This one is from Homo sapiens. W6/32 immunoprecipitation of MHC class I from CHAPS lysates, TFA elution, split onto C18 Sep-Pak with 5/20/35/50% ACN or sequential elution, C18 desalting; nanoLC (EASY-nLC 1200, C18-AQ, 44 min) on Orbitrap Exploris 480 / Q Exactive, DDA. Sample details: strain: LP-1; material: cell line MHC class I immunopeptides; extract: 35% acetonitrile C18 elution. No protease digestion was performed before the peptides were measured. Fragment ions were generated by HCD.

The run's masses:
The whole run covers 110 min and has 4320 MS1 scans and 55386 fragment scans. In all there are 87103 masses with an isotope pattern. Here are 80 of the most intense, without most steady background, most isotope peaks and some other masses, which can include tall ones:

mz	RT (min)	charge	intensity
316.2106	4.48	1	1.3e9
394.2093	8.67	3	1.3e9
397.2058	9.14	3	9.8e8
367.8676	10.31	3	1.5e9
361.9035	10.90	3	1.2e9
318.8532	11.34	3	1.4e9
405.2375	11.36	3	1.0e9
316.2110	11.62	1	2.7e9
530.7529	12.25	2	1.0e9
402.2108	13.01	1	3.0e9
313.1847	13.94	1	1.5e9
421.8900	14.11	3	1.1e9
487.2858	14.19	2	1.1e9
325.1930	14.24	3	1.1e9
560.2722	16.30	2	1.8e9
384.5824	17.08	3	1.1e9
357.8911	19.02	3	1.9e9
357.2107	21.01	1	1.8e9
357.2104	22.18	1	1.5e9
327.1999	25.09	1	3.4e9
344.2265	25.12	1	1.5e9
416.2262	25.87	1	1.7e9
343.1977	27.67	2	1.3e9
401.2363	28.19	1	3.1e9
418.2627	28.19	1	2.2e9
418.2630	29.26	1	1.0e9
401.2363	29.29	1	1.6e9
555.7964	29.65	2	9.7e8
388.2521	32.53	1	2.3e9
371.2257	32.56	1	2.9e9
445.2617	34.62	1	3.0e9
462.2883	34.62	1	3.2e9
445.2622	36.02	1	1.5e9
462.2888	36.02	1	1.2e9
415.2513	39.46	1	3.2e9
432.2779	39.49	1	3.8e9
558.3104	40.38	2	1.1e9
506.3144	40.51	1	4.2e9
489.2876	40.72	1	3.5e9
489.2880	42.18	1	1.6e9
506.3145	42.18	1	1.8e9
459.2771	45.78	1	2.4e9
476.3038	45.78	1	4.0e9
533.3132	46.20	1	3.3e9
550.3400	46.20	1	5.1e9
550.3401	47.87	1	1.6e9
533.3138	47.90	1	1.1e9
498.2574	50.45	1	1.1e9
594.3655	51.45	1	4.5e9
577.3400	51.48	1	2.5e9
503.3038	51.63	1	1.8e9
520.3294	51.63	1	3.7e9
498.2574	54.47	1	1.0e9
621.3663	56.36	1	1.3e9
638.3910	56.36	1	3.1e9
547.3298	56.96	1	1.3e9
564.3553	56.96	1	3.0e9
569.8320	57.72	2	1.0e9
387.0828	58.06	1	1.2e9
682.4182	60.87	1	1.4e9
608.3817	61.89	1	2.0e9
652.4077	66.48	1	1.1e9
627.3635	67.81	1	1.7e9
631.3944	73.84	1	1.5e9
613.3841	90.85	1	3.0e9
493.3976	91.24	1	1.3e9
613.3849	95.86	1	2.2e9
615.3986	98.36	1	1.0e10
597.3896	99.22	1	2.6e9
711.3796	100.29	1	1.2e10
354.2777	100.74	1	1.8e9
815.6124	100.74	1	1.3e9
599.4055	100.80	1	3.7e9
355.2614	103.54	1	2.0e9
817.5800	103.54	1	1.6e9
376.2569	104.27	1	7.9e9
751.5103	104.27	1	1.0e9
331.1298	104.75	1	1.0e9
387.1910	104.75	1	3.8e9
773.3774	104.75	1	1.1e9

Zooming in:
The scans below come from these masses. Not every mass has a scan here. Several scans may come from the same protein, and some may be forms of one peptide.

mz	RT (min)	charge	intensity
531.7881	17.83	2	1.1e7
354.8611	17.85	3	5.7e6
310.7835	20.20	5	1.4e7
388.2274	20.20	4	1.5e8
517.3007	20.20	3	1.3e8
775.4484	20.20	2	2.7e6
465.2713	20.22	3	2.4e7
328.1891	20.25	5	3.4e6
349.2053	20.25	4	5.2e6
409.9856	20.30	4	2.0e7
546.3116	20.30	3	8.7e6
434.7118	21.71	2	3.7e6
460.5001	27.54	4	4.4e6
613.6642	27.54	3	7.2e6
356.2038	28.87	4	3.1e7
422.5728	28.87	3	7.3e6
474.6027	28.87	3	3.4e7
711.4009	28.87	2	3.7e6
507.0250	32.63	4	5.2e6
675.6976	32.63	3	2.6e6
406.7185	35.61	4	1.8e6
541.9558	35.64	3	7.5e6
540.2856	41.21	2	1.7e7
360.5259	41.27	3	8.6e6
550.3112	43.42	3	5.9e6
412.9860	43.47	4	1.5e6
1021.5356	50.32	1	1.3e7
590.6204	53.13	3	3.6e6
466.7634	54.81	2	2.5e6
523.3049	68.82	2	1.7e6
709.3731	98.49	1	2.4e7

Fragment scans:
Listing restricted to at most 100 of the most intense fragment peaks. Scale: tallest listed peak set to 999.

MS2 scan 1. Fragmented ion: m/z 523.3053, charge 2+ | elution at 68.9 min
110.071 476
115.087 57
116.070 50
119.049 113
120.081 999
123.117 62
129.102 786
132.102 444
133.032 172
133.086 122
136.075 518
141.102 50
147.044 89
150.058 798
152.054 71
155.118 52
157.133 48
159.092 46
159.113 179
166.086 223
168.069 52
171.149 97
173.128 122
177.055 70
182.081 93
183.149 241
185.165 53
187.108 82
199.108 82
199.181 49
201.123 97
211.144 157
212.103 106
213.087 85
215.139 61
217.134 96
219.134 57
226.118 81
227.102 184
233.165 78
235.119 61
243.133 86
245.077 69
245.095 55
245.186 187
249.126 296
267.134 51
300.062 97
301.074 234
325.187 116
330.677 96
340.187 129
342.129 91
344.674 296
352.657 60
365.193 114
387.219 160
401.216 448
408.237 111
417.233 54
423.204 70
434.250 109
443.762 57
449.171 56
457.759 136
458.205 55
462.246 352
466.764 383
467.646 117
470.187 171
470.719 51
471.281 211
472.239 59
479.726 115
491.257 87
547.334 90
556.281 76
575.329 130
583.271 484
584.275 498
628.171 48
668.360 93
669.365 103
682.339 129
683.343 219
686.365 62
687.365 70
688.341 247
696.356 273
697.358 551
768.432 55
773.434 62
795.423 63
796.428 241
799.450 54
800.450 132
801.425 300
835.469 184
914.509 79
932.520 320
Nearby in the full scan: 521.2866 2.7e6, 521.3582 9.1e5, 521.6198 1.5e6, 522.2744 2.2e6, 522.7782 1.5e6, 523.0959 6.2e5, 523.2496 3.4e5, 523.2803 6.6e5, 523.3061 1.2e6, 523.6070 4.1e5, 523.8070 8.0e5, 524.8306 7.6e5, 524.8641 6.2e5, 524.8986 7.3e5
Leading candidate: LPNHPELIL - tentative, 60%; LPNIHPELL - doubtful, 30%
Another sequence also explains some of the peaks.
Fragment matches for the leading candidate:
132.102: y1
245.186: y2
835.469: y7
932.520: y8
466.764: y8 2+
211.144: b2
325.187: b3
462.246: b4
688.341: b6
344.674: b6 2+
801.425: b7
401.216: b7 2+
914.509: b8
457.759: b8 2+
183.149: a2
434.250: a4
773.434: a7
340.187: internal PEL
110.071: Imm-H

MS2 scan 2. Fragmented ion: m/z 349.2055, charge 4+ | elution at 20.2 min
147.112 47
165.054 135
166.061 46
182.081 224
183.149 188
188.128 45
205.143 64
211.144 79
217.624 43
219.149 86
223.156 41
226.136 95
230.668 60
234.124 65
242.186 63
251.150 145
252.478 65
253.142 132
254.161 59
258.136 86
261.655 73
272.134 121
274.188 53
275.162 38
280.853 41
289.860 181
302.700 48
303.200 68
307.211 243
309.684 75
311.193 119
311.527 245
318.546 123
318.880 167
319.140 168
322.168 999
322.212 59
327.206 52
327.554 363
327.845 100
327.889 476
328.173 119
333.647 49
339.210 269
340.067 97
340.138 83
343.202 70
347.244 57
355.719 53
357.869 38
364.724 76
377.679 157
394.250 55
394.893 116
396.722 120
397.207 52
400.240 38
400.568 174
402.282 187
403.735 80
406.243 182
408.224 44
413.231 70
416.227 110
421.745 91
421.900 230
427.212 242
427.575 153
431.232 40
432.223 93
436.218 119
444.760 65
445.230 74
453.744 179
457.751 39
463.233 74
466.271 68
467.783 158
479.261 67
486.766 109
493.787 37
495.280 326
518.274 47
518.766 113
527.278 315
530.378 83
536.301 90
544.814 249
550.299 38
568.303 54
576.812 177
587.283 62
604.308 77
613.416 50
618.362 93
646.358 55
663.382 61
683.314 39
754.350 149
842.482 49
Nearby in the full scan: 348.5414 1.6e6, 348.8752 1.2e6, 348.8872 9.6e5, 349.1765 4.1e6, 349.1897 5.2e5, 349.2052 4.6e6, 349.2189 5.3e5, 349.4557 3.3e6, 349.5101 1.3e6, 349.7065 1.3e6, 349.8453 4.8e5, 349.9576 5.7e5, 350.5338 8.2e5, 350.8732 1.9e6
Leading candidate: IKVFNDM[Oxidation]KVRK - confident, 99%
Fragment matches:
147.112: y1
402.282: y3
530.378: y4
339.210: y5 2+
396.722: y6 2+
453.744: y7 2+
527.278: y8 2+
576.812: y9 2+
427.575: y10 3+
242.186: b2
613.416: y5-CH4SO
307.211: y5-CH4SO 2+
364.724: y6-CH4SO 2+
842.482: y7-CH4SO
421.745: y7-CH4SO 2+
445.230: y7-NH3 2+
495.280: y8-CH4SO 2+
518.274: y8-H2O 2+
518.766: y8-NH3 2+
544.814: y9-CH4SO 2+
568.303: y9-NH3 2+

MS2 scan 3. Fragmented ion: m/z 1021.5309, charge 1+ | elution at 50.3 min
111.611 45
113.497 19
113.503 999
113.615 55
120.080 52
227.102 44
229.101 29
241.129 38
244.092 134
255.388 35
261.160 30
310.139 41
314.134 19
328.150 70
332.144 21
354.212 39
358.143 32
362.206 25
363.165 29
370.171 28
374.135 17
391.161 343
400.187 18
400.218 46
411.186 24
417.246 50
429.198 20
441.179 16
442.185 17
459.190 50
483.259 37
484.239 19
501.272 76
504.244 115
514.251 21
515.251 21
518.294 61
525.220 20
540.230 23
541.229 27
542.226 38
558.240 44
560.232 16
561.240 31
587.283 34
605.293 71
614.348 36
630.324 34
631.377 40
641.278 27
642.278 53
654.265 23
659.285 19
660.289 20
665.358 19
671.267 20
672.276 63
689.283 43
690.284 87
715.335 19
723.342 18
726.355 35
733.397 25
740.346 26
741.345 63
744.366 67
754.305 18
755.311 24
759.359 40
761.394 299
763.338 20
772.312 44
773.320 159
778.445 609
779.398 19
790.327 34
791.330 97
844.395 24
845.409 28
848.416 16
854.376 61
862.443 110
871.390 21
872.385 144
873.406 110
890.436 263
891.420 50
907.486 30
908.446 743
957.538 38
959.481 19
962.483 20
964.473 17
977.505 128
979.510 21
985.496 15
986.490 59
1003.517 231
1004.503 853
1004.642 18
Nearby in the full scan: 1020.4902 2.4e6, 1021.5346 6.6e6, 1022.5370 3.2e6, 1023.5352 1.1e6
Leading candidate: NEFLTREL - confident, 99%
Fragment matches:
417.246: y3
518.294: y4
631.377: y5
778.445: y6
907.486: y7
244.092: b2
391.161: b3
504.244: b4
605.293: b5
761.394: b6
890.436: b7
614.348: y5-NH3
587.283: b5-H2O
744.366: b6-NH3
873.406: b7-NH3
363.165: a3
733.397: a6
862.443: a7
1003.517: precursor-H2O
1004.503: precursor-NH3
261.160: internal FL
362.206: internal FLT
120.080: Imm-F

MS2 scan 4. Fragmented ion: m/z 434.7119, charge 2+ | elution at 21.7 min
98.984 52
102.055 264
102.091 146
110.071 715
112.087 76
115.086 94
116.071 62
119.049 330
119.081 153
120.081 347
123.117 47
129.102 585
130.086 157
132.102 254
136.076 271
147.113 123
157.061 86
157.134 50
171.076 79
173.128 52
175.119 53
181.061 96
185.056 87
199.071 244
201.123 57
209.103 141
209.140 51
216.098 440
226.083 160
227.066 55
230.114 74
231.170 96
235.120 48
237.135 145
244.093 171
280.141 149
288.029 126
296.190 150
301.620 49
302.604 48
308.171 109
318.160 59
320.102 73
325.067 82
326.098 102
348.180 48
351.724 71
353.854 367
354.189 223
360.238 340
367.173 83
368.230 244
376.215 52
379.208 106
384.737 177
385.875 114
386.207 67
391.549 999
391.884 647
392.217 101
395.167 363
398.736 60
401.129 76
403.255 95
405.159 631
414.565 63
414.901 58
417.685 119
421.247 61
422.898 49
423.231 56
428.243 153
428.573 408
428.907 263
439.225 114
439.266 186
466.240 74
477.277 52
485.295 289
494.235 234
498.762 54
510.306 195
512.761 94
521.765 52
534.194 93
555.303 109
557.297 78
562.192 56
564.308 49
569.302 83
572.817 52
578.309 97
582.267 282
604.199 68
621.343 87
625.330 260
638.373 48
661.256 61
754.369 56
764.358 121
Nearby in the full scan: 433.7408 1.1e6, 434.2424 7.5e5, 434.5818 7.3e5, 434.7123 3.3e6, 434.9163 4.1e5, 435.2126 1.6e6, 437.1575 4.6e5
Leading candidate: NEDAAHVL - confident, 99%
Fragment matches:
132.102: y1
231.170: y2
368.230: y3
439.266: y4
510.306: y5
625.330: y6
754.369: y7
244.093: b2
226.083: b2-H2O
227.066: b2-NH3
216.098: a2
102.055: Imm-E
110.071: Imm-H

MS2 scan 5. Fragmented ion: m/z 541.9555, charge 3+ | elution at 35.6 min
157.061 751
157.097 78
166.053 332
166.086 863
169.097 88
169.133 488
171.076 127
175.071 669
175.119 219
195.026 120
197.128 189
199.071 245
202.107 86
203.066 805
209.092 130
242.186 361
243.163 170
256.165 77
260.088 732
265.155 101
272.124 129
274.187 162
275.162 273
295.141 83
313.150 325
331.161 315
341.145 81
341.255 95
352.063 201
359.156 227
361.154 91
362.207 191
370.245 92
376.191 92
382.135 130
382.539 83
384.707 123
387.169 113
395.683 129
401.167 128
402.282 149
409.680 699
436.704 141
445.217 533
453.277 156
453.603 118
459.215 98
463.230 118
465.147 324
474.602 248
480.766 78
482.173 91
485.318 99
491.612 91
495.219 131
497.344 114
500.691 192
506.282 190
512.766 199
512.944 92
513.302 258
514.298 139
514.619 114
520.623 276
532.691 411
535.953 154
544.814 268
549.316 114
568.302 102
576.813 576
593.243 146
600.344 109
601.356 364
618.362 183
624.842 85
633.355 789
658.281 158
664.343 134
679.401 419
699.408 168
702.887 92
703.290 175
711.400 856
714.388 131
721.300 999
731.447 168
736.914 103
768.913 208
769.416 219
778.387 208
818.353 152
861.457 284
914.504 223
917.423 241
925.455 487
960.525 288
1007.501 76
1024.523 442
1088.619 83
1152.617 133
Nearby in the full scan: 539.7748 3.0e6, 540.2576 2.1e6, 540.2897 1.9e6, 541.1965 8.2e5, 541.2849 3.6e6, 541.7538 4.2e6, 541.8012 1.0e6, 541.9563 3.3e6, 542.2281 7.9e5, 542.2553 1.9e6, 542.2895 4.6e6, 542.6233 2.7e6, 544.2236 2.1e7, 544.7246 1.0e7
Leading candidate: SDGVIKVFNDM[Oxidation]KVR - confident, 99%
Fragment matches:
175.119: y1
274.187: y2
402.282: y3
549.316: y4
275.162: y4 2+
664.343: y5
778.387: y6
925.455: y7
463.230: y7 2+
1024.523: y8
512.766: y8 2+
1152.617: y9
576.813: y9 2+
633.355: y10 2+
711.400: y12 2+
474.602: y12 3+
768.913: y13 2+
512.944: y13 3+
203.066: b2
260.088: b3
359.156: b4
699.408: b7
485.318: y4-CH4SO
243.163: y4-CH4SO 2+
600.344: y5-CH4SO
714.388: y6-CH4SO
861.457: y7-CH4SO
960.525: y8-CH4SO
1007.501: y8-NH3
480.766: y8-CH4SO 2+
1088.619: y9-CH4SO
544.814: y9-CH4SO 2+
568.302: y9-NH3 2+
601.356: y10-CH4SO 2+
624.842: y10-NH3 2+
679.401: y12-CH4SO 2+
702.887: y12-NH3 2+
736.914: y13-CH4SO 2+
341.145: b4-H2O
175.071: a2
331.161: a4
520.623: precursor-CH4SO 3+
535.953: precursor-H2O 3+
272.124: internal DGV
341.255: internal VIK
769.416: y13 2+ M+1

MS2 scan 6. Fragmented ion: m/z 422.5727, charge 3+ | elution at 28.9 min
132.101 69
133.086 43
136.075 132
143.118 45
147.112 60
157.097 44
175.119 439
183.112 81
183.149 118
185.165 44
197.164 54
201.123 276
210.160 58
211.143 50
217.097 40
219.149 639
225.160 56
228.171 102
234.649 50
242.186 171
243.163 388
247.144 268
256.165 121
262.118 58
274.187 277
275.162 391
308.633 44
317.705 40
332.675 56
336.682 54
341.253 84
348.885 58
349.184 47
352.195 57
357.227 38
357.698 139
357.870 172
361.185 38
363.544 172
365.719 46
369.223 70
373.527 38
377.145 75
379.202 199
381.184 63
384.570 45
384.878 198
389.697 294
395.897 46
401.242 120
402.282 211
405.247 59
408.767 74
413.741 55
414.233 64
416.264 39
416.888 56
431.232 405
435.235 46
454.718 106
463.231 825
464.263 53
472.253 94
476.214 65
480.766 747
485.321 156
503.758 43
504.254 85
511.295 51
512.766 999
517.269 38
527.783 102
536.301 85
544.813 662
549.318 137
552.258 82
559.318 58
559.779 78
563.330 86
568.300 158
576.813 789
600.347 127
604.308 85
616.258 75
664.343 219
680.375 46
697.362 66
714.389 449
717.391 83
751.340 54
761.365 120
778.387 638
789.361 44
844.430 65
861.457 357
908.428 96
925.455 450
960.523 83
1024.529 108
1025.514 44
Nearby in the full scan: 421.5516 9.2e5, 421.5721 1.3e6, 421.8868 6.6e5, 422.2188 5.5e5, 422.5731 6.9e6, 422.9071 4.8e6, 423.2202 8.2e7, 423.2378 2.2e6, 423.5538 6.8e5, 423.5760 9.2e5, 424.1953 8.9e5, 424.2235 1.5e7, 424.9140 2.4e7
Relative to scan 2, this peptide measures about 128.10 Da lighter. The peaks in common include scan 2's b2. Shifted by that mass, divided by the ion's charge: scan 2's y3 to 274.187 (y2 here), y4 to 402.282 (y3 here), y5 2+ to 275.162 (y4 2+ here), y6 2+ to 332.675 (y5 2+ here), y7 2+ to 389.697 (y6 2+ here).
Leading candidate: IKVFNDM[Oxidation]KVR - confident, 99%
Fragment matches:
175.119: y1
274.187: y2
402.282: y3
549.318: y4
275.162: y4 2+
664.343: y5
332.675: y5 2+
778.387: y6
389.697: y6 2+
925.455: y7
463.231: y7 2+
1024.529: y8
512.766: y8 2+
576.813: y9 2+
384.878: y9 3+
242.186: b2
341.253: b3
717.391: b6
485.321: y4-CH4SO
243.163: y4-CH4SO 2+
600.347: y5-CH4SO
714.389: y6-CH4SO
761.365: y6-NH3
357.698: y6-CH4SO 2+
381.184: y6-NH3 2+
861.457: y7-CH4SO
908.428: y7-NH3
431.232: y7-CH4SO 2+
454.718: y7-NH3 2+
960.523: y8-CH4SO
480.766: y8-CH4SO 2+
503.758: y8-H2O 2+
504.254: y8-NH3 2+
544.813: y9-CH4SO 2+
568.300: y9-NH3 2+
225.160: b2-NH3
401.242: precursor-CH4SO 3+
219.149: internal VF-CO
228.171: internal KV
247.144: internal VF
262.118: internal FN
361.185: internal VFN
377.145: internal FND
476.214: internal VFND

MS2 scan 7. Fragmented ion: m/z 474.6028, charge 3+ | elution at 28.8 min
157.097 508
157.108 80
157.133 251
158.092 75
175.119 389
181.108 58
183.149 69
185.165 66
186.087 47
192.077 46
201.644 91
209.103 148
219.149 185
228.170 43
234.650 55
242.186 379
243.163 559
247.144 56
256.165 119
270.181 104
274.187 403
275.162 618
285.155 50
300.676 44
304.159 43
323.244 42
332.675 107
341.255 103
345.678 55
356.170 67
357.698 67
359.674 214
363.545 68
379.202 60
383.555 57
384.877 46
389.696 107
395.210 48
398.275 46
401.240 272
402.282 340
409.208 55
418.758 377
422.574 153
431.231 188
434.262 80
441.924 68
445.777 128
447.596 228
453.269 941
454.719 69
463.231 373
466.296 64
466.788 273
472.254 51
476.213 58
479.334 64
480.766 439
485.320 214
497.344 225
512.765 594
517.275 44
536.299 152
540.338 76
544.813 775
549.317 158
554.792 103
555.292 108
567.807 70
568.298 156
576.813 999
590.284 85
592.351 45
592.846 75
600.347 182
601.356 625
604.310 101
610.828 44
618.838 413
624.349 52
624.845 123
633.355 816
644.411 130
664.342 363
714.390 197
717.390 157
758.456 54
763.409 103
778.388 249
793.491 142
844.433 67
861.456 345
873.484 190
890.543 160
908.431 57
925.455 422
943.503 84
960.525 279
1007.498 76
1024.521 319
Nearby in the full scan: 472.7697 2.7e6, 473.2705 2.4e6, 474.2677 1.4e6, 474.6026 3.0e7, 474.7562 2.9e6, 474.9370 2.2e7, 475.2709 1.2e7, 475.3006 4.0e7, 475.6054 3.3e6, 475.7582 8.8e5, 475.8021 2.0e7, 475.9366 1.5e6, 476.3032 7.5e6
Compared with scan 6, the neutral mass is about 156.09 Da heavier. Recurring here: that scan's y6, y6 2+, y7, y7 2+, y8, y8 2+, y9 2+ and y9 3+. Moved by the same mass: that scan's b2 to 398.275 (b4 here), b3 to 497.344 (b5 here), b6 to 873.484 (b8 here).
Leading candidate: GVIKVFNDM[Oxidation]KVR - confident, 99%
Fragment matches:
175.119: y1
274.187: y2
402.282: y3
201.644: y3 2+
549.317: y4
275.162: y4 2+
664.342: y5
332.675: y5 2+
778.388: y6
389.696: y6 2+
925.455: y7
463.231: y7 2+
1024.521: y8
512.765: y8 2+
576.813: y9 2+
384.877: y9 3+
633.355: y10 2+
422.574: y10 3+
157.097: b2
270.181: b3
398.275: b4
497.344: b5
644.411: b6
758.456: b7
873.484: b8
624.349: b11 2+
157.108: y1-H2O
158.092: y1-NH3
485.320: y4-CH4SO
243.163: y4-CH4SO 2+
600.347: y5-CH4SO
300.676: y5-CH4SO 2+
714.390: y6-CH4SO
357.698: y6-CH4SO 2+
861.456: y7-CH4SO
908.431: y7-NH3
431.231: y7-CH4SO 2+
454.719: y7-NH3 2+
960.525: y8-CH4SO
1007.498: y8-NH3
480.766: y8-CH4SO 2+
544.813: y9-CH4SO 2+
567.807: y9-H2O 2+
568.298: y9-NH3 2+
601.356: y10-CH4SO 2+
624.845: y10-NH3 2+
479.334: b5-H2O
242.186: a3
453.269: precursor-CH4SO 3+
219.149: internal VF-CO
228.170: internal KV
247.144: internal VF
341.255: internal VIK
476.213: internal VFND

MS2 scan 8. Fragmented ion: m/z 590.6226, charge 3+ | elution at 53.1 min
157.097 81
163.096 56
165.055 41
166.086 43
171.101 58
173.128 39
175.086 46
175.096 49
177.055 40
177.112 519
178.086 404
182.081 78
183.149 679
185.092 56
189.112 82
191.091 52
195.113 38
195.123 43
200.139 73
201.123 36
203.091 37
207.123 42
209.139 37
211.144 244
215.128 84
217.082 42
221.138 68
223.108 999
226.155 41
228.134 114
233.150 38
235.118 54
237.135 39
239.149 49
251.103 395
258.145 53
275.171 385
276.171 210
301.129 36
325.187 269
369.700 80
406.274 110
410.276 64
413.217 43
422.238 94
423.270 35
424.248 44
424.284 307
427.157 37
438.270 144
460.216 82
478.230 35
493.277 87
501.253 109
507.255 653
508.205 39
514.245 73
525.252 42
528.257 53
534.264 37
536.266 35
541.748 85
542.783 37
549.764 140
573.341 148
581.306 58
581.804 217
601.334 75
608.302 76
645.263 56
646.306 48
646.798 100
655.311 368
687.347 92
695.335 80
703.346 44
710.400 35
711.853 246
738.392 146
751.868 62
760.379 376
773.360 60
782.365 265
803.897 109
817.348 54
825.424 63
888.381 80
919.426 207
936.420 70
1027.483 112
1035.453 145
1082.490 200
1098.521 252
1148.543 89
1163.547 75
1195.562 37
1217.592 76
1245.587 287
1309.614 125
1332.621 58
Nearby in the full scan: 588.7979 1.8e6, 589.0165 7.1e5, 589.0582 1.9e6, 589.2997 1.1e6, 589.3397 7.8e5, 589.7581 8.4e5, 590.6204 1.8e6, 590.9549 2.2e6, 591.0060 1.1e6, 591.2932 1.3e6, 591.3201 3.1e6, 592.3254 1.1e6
Leading candidate: YSPINLYHSSDAFKQ - confident, 99%
Fragment matches:
275.171: y2
422.238: y3
493.277: y4
608.302: y5
695.335: y6
782.365: y7
919.426: y8
460.216: y8 2+
1082.490: y9
541.748: y9 2+
1195.562: y10
1309.614: y11
655.311: y11 2+
711.853: y12 2+
760.379: y13 2+
507.255: y13 3+
803.897: y14 2+
536.266: y14 3+
251.103: b2
258.145: y2-NH3
646.306: y11-H2O 2+
646.798: y11-NH3 2+
703.346: y12-NH3 2+
751.868: y13-NH3 2+
223.108: a2
325.187: internal PIN
427.157: internal HSSD
438.270: internal PINL
528.257: internal NLYH
601.334: internal PINLY
738.392: internal PINLYH

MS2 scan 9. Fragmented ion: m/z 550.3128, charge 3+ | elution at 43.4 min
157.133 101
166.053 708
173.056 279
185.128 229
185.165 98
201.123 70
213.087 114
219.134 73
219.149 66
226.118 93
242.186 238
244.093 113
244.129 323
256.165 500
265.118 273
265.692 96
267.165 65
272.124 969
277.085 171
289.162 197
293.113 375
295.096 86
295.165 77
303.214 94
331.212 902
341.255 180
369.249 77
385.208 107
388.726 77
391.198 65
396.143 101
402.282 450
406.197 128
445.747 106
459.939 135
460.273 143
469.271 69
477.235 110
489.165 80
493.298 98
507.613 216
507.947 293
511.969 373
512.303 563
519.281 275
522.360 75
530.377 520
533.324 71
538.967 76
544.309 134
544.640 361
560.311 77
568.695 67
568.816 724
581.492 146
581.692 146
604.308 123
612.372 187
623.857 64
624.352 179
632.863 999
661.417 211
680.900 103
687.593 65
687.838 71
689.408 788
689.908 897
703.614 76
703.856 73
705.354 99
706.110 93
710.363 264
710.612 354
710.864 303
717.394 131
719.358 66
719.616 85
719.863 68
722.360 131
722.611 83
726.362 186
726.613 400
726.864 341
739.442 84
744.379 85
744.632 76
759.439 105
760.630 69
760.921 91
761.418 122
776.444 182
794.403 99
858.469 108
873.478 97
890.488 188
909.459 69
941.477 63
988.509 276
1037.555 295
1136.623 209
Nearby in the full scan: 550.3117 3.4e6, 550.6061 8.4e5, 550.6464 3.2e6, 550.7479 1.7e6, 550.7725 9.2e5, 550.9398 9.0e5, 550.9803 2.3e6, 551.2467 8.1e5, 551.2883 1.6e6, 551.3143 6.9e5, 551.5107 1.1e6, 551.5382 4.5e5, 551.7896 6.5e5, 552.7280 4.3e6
Leading candidate: DGVIKVFNDMKVRK - confident, 99%
Fragment matches:
303.214: y2
402.282: y3
530.377: y4
265.692: y4 2+
661.417: y5
331.212: y5 2+
776.444: y6
388.726: y6 2+
890.488: y7
445.747: y7 2+
1037.555: y8
519.281: y8 2+
1136.623: y9
568.816: y9 2+
632.863: y10 2+
689.408: y11 2+
459.939: y11 3+
511.969: y13 3+
173.056: b2
272.124: b3
385.208: b4
612.372: b6
759.439: b7
873.478: b8
988.509: b9
623.857: y10-H2O 2+
624.352: y10-NH3 2+
244.129: a3
544.309: precursor-H2O 3+
544.640: precursor-NH3 3+
242.186: internal IK
341.255: internal VIK
460.273: y11 3+ M+1
512.303: y13 3+ M+1
689.908: y11 2+ M+1

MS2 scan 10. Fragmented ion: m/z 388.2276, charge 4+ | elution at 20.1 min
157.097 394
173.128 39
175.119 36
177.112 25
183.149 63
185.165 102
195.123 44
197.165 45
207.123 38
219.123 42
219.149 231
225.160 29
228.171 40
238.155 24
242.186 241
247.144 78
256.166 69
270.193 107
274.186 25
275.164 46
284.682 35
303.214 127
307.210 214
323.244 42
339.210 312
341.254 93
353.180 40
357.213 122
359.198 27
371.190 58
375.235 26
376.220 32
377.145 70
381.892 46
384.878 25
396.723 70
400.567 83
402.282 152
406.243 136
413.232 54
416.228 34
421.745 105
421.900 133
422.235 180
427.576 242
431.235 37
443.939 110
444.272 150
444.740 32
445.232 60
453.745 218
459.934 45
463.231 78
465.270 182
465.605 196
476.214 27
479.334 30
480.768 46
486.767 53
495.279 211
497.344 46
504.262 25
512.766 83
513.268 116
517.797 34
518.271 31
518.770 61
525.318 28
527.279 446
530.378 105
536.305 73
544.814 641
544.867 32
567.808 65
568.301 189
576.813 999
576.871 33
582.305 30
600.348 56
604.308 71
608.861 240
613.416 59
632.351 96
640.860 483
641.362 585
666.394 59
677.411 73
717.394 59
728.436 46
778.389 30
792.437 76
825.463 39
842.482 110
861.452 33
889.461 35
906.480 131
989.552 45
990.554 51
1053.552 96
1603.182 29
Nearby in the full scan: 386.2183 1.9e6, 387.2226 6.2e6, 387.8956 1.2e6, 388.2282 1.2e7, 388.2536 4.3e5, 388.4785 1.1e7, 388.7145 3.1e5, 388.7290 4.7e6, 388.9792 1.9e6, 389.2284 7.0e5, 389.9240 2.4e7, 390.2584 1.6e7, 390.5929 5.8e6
Against scan 7, the neutral mass is about 128.09 Da heavier. Recurring here: that scan's b2 and b5. Moved by the same mass, divided by the ion's charge: scan 7's y1 to 303.214 (y2 here), y2 to 402.282 (y3 here), y3 to 530.378 (y4 here), y4 to 677.411 (y5 here), y4 2+ to 339.210 (y5 2+ here).
Leading candidate: GVIKVFNDM[Oxidation]KVRK - confident, 99%
Fragment matches:
303.214: y2
402.282: y3
530.378: y4
677.411: y5
339.210: y5 2+
792.437: y6
396.723: y6 2+
906.480: y7
453.745: y7 2+
1053.552: y8
527.279: y8 2+
576.813: y9 2+
384.878: y9 3+
640.860: y10 2+
427.576: y10 3+
465.270: y11 3+
157.097: b2
497.344: b5
613.416: y5-CH4SO
307.210: y5-CH4SO 2+
728.436: y6-CH4SO
842.482: y7-CH4SO
889.461: y7-NH3
421.745: y7-CH4SO 2+
444.740: y7-H2O 2+
445.232: y7-NH3 2+
989.552: y8-CH4SO
495.279: y8-CH4SO 2+
518.271: y8-H2O 2+
518.770: y8-NH3 2+
544.814: y9-CH4SO 2+
567.808: y9-H2O 2+
568.301: y9-NH3 2+
608.861: y10-CH4SO 2+
632.351: y10-NH3 2+
479.334: b5-H2O
242.186: a3
219.149: internal VF-CO
228.171: internal KV
247.144: internal VF
341.254: internal VIK
377.145: internal FND
476.214: internal VFND
465.605: y11 3+ M+1
641.362: y10 2+ M+1
990.554: y8-CH4SO M+1

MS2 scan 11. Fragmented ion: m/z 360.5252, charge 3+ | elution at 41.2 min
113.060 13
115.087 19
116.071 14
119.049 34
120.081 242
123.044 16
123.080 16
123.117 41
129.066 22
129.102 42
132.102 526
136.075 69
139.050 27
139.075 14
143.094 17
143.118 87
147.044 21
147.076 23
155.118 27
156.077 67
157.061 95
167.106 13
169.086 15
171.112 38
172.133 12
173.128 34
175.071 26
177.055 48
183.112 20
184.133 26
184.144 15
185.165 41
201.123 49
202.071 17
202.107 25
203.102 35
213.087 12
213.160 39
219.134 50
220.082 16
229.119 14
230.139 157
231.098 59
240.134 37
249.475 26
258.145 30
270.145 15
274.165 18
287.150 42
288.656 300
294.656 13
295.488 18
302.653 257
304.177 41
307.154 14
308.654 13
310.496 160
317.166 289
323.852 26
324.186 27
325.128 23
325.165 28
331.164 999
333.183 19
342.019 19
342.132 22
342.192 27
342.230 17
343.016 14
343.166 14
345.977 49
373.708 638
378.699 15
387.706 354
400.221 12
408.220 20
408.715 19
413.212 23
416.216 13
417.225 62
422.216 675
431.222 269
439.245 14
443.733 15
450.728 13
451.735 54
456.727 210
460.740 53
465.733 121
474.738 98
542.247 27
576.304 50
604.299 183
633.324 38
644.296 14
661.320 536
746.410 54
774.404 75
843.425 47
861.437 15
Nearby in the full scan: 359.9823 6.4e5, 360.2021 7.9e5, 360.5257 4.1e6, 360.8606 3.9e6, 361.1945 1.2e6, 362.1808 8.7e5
Leading candidate: FRYHGLSSL - confident, 98%
Fragment matches:
132.102: y1
219.134: y2
304.177: b2
604.299: b4
302.653: b4 2+
661.320: b5
331.164: b5 2+
774.404: b6
387.706: b6 2+
861.437: b7
431.222: b7 2+
474.738: b8 2+
201.123: y2-H2O
287.150: b2-NH3
644.296: b5-NH3
378.699: b6-H2O 2+
843.425: b7-H2O
422.216: b7-H2O 2+
465.733: b8-H2O 2+
439.245: a3
576.304: a4
633.324: a5
746.410: a6
143.118: internal GL-CO
147.076: internal SS-CO
157.061: internal SS-H2O
171.112: internal GL
175.071: internal SS
240.134: internal GLS-H2O
258.145: internal GLS
120.081: Imm-F
136.075: Imm-Y

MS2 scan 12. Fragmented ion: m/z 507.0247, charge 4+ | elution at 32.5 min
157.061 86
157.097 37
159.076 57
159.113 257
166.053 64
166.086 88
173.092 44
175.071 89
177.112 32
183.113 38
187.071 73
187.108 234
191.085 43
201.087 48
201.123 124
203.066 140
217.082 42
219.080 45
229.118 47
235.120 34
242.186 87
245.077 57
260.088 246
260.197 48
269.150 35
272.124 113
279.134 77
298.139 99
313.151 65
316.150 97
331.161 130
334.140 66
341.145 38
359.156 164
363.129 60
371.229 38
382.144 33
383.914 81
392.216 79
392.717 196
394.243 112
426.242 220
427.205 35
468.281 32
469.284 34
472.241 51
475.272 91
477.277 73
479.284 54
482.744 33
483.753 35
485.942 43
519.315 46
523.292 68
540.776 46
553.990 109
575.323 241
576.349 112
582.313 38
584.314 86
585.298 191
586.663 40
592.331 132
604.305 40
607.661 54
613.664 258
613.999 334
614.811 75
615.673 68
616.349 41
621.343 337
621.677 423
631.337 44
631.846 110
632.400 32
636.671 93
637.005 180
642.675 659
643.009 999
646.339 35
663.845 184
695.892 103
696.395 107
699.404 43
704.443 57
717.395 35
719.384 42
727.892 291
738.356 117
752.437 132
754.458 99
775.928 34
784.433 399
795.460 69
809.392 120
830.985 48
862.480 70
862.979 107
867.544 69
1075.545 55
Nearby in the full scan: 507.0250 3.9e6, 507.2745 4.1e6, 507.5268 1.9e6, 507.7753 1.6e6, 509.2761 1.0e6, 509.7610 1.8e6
Leading candidate: VSDGVIKVFNDM[Oxidation]KVRKSS - confident, 99%
Fragment matches:
477.277: y4
576.349: y5
704.443: y6
426.242: y7 2+
483.753: y8 2+
540.776: y9 2+
663.845: y11 2+
727.892: y12 2+
784.433: y13 2+
523.292: y13 3+
862.480: y15 2+
575.323: y15 3+
613.664: y16 3+
642.675: y17 3+
187.108: b2
359.156: b4
699.404: b7
175.071: y2-H2O
394.243: y7-CH4SO 2+
631.846: y11-CH4SO 2+
695.892: y12-CH4SO 2+
719.384: y12-NH3 2+
752.437: y13-CH4SO 2+
775.928: y13-NH3 2+
341.145: b4-H2O
159.113: a2
331.161: a4
260.088: internal SDG
272.124: internal DGV
613.999: y16 3+ M+1
643.009: y17 3+ M+1
696.395: y12-CH4SO 2+ M+1
862.979: y15 2+ M+1

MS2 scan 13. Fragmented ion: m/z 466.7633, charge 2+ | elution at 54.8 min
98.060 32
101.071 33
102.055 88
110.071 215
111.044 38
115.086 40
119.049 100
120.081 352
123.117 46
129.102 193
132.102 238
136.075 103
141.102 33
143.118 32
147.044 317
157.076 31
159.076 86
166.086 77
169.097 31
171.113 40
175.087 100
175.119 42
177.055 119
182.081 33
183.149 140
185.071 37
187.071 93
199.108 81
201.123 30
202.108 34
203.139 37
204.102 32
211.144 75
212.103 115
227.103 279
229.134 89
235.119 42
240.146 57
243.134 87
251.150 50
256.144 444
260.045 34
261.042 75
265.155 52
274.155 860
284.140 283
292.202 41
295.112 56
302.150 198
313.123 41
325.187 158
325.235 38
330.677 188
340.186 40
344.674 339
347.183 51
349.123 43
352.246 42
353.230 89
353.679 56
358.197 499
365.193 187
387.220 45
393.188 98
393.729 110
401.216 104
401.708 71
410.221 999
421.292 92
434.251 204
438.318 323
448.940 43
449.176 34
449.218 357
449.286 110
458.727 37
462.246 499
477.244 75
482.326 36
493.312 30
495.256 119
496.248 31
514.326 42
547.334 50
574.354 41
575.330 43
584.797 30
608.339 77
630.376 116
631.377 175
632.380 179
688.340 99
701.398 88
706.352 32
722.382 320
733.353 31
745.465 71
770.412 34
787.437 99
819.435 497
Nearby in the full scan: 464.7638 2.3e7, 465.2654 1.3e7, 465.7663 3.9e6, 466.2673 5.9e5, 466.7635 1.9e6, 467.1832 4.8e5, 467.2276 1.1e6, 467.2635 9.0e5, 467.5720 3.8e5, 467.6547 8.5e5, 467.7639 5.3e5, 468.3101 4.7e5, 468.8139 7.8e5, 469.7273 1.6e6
Leading candidate: LPNIHPEL - confident, 99%
Fragment matches:
132.102: y1
358.197: y3
495.256: y4
608.339: y5
722.382: y6
819.435: y7
410.221: y7 2+
211.144: b2
325.187: b3
575.330: b5
401.216: b7 2+
243.134: y2-H2O
340.186: y3-H2O
477.244: y4-H2O
401.708: y7-NH3 2+
183.149: a2
547.334: a5
365.193: internal NIH
462.246: internal PNIH
688.340: internal PNIHPE
102.055: Imm-E
110.071: Imm-H

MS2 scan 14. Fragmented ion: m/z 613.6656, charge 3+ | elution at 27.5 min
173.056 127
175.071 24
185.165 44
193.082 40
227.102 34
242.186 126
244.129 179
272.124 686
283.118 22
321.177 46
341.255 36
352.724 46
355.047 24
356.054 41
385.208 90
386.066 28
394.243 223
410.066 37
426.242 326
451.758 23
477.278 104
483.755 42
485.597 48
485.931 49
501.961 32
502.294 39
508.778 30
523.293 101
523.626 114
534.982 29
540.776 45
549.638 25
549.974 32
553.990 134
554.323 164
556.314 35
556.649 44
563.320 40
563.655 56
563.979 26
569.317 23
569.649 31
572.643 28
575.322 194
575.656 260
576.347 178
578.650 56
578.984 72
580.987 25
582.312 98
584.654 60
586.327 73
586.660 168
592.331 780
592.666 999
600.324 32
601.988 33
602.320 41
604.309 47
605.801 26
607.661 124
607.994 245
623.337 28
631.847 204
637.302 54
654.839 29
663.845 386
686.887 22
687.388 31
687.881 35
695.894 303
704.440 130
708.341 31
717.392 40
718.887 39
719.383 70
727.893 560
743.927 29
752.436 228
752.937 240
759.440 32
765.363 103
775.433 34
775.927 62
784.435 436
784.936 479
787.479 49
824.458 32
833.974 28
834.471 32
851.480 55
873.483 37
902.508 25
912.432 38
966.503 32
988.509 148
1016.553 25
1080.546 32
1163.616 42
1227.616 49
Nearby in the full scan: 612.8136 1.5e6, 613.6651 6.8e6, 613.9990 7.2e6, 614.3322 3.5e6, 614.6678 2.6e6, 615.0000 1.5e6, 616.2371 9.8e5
Against scan 12, the neutral mass is about 186.09 Da lighter. Shared peaks include scan 12's y7 2+, y8 2+, y9 2+, y11 2+, y12 2+, y13 2+, y13 3+ and y15 3+. Shifted by that mass: scan 12's b4 to 173.056 (b2 here).
Leading candidate: DGVIKVFNDM[Oxidation]KVRKSS - confident, 99%
Fragment matches:
193.082: y2
321.177: y3
477.278: y4
576.347: y5
704.440: y6
352.724: y6 2+
851.480: y7
426.242: y7 2+
966.503: y8
483.755: y8 2+
1080.546: y9
540.776: y9 2+
1227.616: y10
663.845: y11 2+
727.893: y12 2+
784.435: y13 2+
523.293: y13 3+
833.974: y14 2+
556.314: y14 3+
575.322: y15 3+
173.056: b2
272.124: b3
385.208: b4
759.440: b7
873.483: b8
988.509: b9
175.071: y2-H2O
787.479: y7-CH4SO
394.243: y7-CH4SO 2+
902.508: y8-CH4SO
451.758: y8-CH4SO 2+
1016.553: y9-CH4SO
508.778: y9-CH4SO 2+
1163.616: y10-CH4SO
605.801: y10-NH3 2+
631.847: y11-CH4SO 2+
654.839: y11-H2O 2+
695.894: y12-CH4SO 2+
718.887: y12-H2O 2+
719.383: y12-NH3 2+
752.436: y13-CH4SO 2+
775.433: y13-H2O 2+
775.927: y13-NH3 2+
244.129: a3
592.331: precursor-CH4SO 3+
607.661: precursor-H2O 3+
607.994: precursor-NH3 3+
242.186: internal IK
341.255: internal VIK
523.626: y13 3+ M+1
556.649: y14 3+ M+1
575.656: y15 3+ M+1
592.666: precursor-CH4SO 3+ M+1
752.937: y13-CH4SO 2+ M+1
784.936: y13 2+ M+1
834.471: y14 2+ M+1

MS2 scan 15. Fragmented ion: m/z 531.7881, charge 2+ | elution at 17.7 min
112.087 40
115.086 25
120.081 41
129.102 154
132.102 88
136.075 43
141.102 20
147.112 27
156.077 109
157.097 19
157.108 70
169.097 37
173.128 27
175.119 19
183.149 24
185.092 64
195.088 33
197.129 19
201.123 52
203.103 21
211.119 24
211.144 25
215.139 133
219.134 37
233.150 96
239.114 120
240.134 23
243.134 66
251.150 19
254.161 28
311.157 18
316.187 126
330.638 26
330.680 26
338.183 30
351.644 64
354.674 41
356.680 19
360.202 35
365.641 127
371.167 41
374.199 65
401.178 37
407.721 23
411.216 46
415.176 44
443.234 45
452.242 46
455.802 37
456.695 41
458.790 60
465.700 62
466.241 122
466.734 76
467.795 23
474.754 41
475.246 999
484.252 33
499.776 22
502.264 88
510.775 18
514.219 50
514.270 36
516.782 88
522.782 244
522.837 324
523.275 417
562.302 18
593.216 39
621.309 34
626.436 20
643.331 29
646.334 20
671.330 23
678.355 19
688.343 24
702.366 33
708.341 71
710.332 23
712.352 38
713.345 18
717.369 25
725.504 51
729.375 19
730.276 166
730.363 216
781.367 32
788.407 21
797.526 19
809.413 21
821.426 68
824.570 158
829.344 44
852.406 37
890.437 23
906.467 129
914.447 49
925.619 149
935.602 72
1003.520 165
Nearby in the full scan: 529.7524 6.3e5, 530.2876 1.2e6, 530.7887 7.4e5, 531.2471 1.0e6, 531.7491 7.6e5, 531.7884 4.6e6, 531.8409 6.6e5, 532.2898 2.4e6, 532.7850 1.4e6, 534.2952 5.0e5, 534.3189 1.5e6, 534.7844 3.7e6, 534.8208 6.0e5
Leading candidate: RPRYSSPSL - confident, 99%
Fragment matches:
132.102: y1
219.134: y2
316.187: y3
809.413: y7
906.467: y8
254.161: b2
330.680: b5 2+
374.199: b6 2+
466.241: b8 2+
201.123: y2-H2O
643.331: b5-NH3
729.375: b6-H2O
730.363: b6-NH3
914.447: b8-NH3
522.782: precursor-H2O 2+
523.275: precursor-NH3 2+
688.343: internal PRYSSP
112.087: Imm-R-NH3
136.075: Imm-Y

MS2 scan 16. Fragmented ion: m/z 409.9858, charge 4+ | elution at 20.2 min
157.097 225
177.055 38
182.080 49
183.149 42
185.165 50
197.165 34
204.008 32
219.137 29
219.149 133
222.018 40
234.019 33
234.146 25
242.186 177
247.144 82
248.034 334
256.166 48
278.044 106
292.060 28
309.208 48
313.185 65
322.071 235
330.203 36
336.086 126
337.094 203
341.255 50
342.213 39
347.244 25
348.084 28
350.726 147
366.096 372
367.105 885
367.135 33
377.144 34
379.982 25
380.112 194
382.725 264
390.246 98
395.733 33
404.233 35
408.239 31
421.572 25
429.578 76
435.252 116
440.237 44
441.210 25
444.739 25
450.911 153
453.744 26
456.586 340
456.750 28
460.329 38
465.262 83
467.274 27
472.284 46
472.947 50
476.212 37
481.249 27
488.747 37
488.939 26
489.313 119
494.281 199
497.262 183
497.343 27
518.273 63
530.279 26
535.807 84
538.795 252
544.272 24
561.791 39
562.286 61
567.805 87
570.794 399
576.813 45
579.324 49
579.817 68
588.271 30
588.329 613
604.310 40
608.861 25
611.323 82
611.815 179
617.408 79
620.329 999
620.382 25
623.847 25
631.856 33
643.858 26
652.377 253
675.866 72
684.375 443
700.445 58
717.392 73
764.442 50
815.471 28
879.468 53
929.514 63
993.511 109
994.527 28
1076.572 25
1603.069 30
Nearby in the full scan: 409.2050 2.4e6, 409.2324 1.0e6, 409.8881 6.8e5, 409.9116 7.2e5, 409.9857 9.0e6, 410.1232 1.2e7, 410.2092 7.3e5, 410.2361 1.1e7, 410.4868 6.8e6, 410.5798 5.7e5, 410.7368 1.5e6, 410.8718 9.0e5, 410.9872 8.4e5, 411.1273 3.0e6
Compared with scan 10, this peptide measures about 87.03 Da heavier. Recurring here: that scan's b2 and b5. Moved by the same mass, divided by the ion's charge: that scan's y2 to 390.246 (y3 here), y3 to 489.313 (y4 here), y4 to 617.408 (y5 here), y5 to 764.442 (y6 here), y5 2+ to 382.725 (y6 2+ here).
Leading candidate: GVIKVFNDM[Oxidation]KVRKS - confident, 99%
Fragment matches:
234.146: y2
390.246: y3
489.313: y4
617.408: y5
309.208: y5 2+
764.442: y6
382.725: y6 2+
879.468: y7
440.237: y7 2+
993.511: y8
497.262: y8 2+
570.794: y9 2+
620.329: y10 2+
684.375: y11 2+
456.586: y11 3+
494.281: y12 3+
157.097: b2
497.343: b5
472.284: y4-NH3
700.445: y6-CH4SO
350.726: y6-CH4SO 2+
815.471: y7-CH4SO
408.239: y7-CH4SO 2+
929.514: y8-CH4SO
465.262: y8-CH4SO 2+
488.747: y8-NH3 2+
538.795: y9-CH4SO 2+
561.791: y9-H2O 2+
562.286: y9-NH3 2+
588.329: y10-CH4SO 2+
611.323: y10-H2O 2+
611.815: y10-NH3 2+
652.377: y11-CH4SO 2+
675.866: y11-NH3 2+
242.186: a3
219.149: internal VF-CO
247.144: internal VF
341.255: internal VIK
377.144: internal FND
476.212: internal VFND

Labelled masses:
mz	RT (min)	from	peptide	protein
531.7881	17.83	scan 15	RPRYSSPSL	CNTN5
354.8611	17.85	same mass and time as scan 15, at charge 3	RPRYSSPSL	CNTN5
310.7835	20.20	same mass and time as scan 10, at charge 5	GVIKVFNDM[Oxidation]KVRK	CFL1
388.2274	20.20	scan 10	GVIKVFNDM[Oxidation]KVRK	CFL1
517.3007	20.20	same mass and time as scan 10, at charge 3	GVIKVFNDM[Oxidation]KVRK	CFL1
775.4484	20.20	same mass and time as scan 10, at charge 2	GVIKVFNDM[Oxidation]KVRK	CFL1
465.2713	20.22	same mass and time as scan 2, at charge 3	IKVFNDM[Oxidation]KVRK	CFL1 (or a close relative)
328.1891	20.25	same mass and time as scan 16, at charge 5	GVIKVFNDM[Oxidation]KVRKS	CFL1
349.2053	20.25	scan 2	IKVFNDM[Oxidation]KVRK	CFL1 (or a close relative)
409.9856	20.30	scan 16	GVIKVFNDM[Oxidation]KVRKS	CFL1
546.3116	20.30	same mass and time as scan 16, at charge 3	GVIKVFNDM[Oxidation]KVRKS	CFL1
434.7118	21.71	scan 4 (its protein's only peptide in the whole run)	NEDAAHVL	DSTYK (rests on one peptide)
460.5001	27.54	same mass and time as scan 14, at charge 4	DGVIKVFNDM[Oxidation]KVRKSS	CFL1
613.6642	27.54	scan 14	DGVIKVFNDM[Oxidation]KVRKSS	CFL1
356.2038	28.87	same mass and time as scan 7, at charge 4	GVIKVFNDM[Oxidation]KVR	CFL1
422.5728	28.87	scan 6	IKVFNDM[Oxidation]KVR	CFL1 (or a close relative)
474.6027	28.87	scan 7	GVIKVFNDM[Oxidation]KVR	CFL1
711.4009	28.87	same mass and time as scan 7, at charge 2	GVIKVFNDM[Oxidation]KVR	CFL1
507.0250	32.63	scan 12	VSDGVIKVFNDM[Oxidation]KVRKSS	CFL1
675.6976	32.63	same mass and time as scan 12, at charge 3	VSDGVIKVFNDM[Oxidation]KVRKSS	CFL1
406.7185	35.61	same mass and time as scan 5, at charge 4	SDGVIKVFNDM[Oxidation]KVR	CFL1
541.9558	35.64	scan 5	SDGVIKVFNDM[Oxidation]KVR	CFL1
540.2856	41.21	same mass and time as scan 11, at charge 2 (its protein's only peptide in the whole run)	FRYHGLSSL	TMEM205 (rests on one peptide)
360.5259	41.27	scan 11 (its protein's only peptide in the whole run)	FRYHGLSSL	TMEM205 (rests on one peptide)
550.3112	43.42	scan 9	DGVIKVFNDMKVRK	CFL1
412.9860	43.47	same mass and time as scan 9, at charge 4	DGVIKVFNDMKVRK	CFL1
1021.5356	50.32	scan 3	NEFLTREL	RPS3
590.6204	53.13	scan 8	YSPINLYHSSDAFKQ	CNTN5
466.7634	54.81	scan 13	LPNIHPEL	MACROH2A1
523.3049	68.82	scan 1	LPNHPELIL (uncertain)	-
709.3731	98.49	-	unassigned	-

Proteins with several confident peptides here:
- Scans 2, 5, 6, 7, 9, 10, 12, 14 and 16: 9 peptides of Cofilin-1 (CFL1, P23528). These scans cover residues 7-24 of its 166 residues. 2 of the peptides could also come from a close relative.
- Scans 8 and 15: 2 peptides of Contactin-5 (CNTN5, O94779). These scans cover residues 51-59 and 77-91 of its 1100 residues.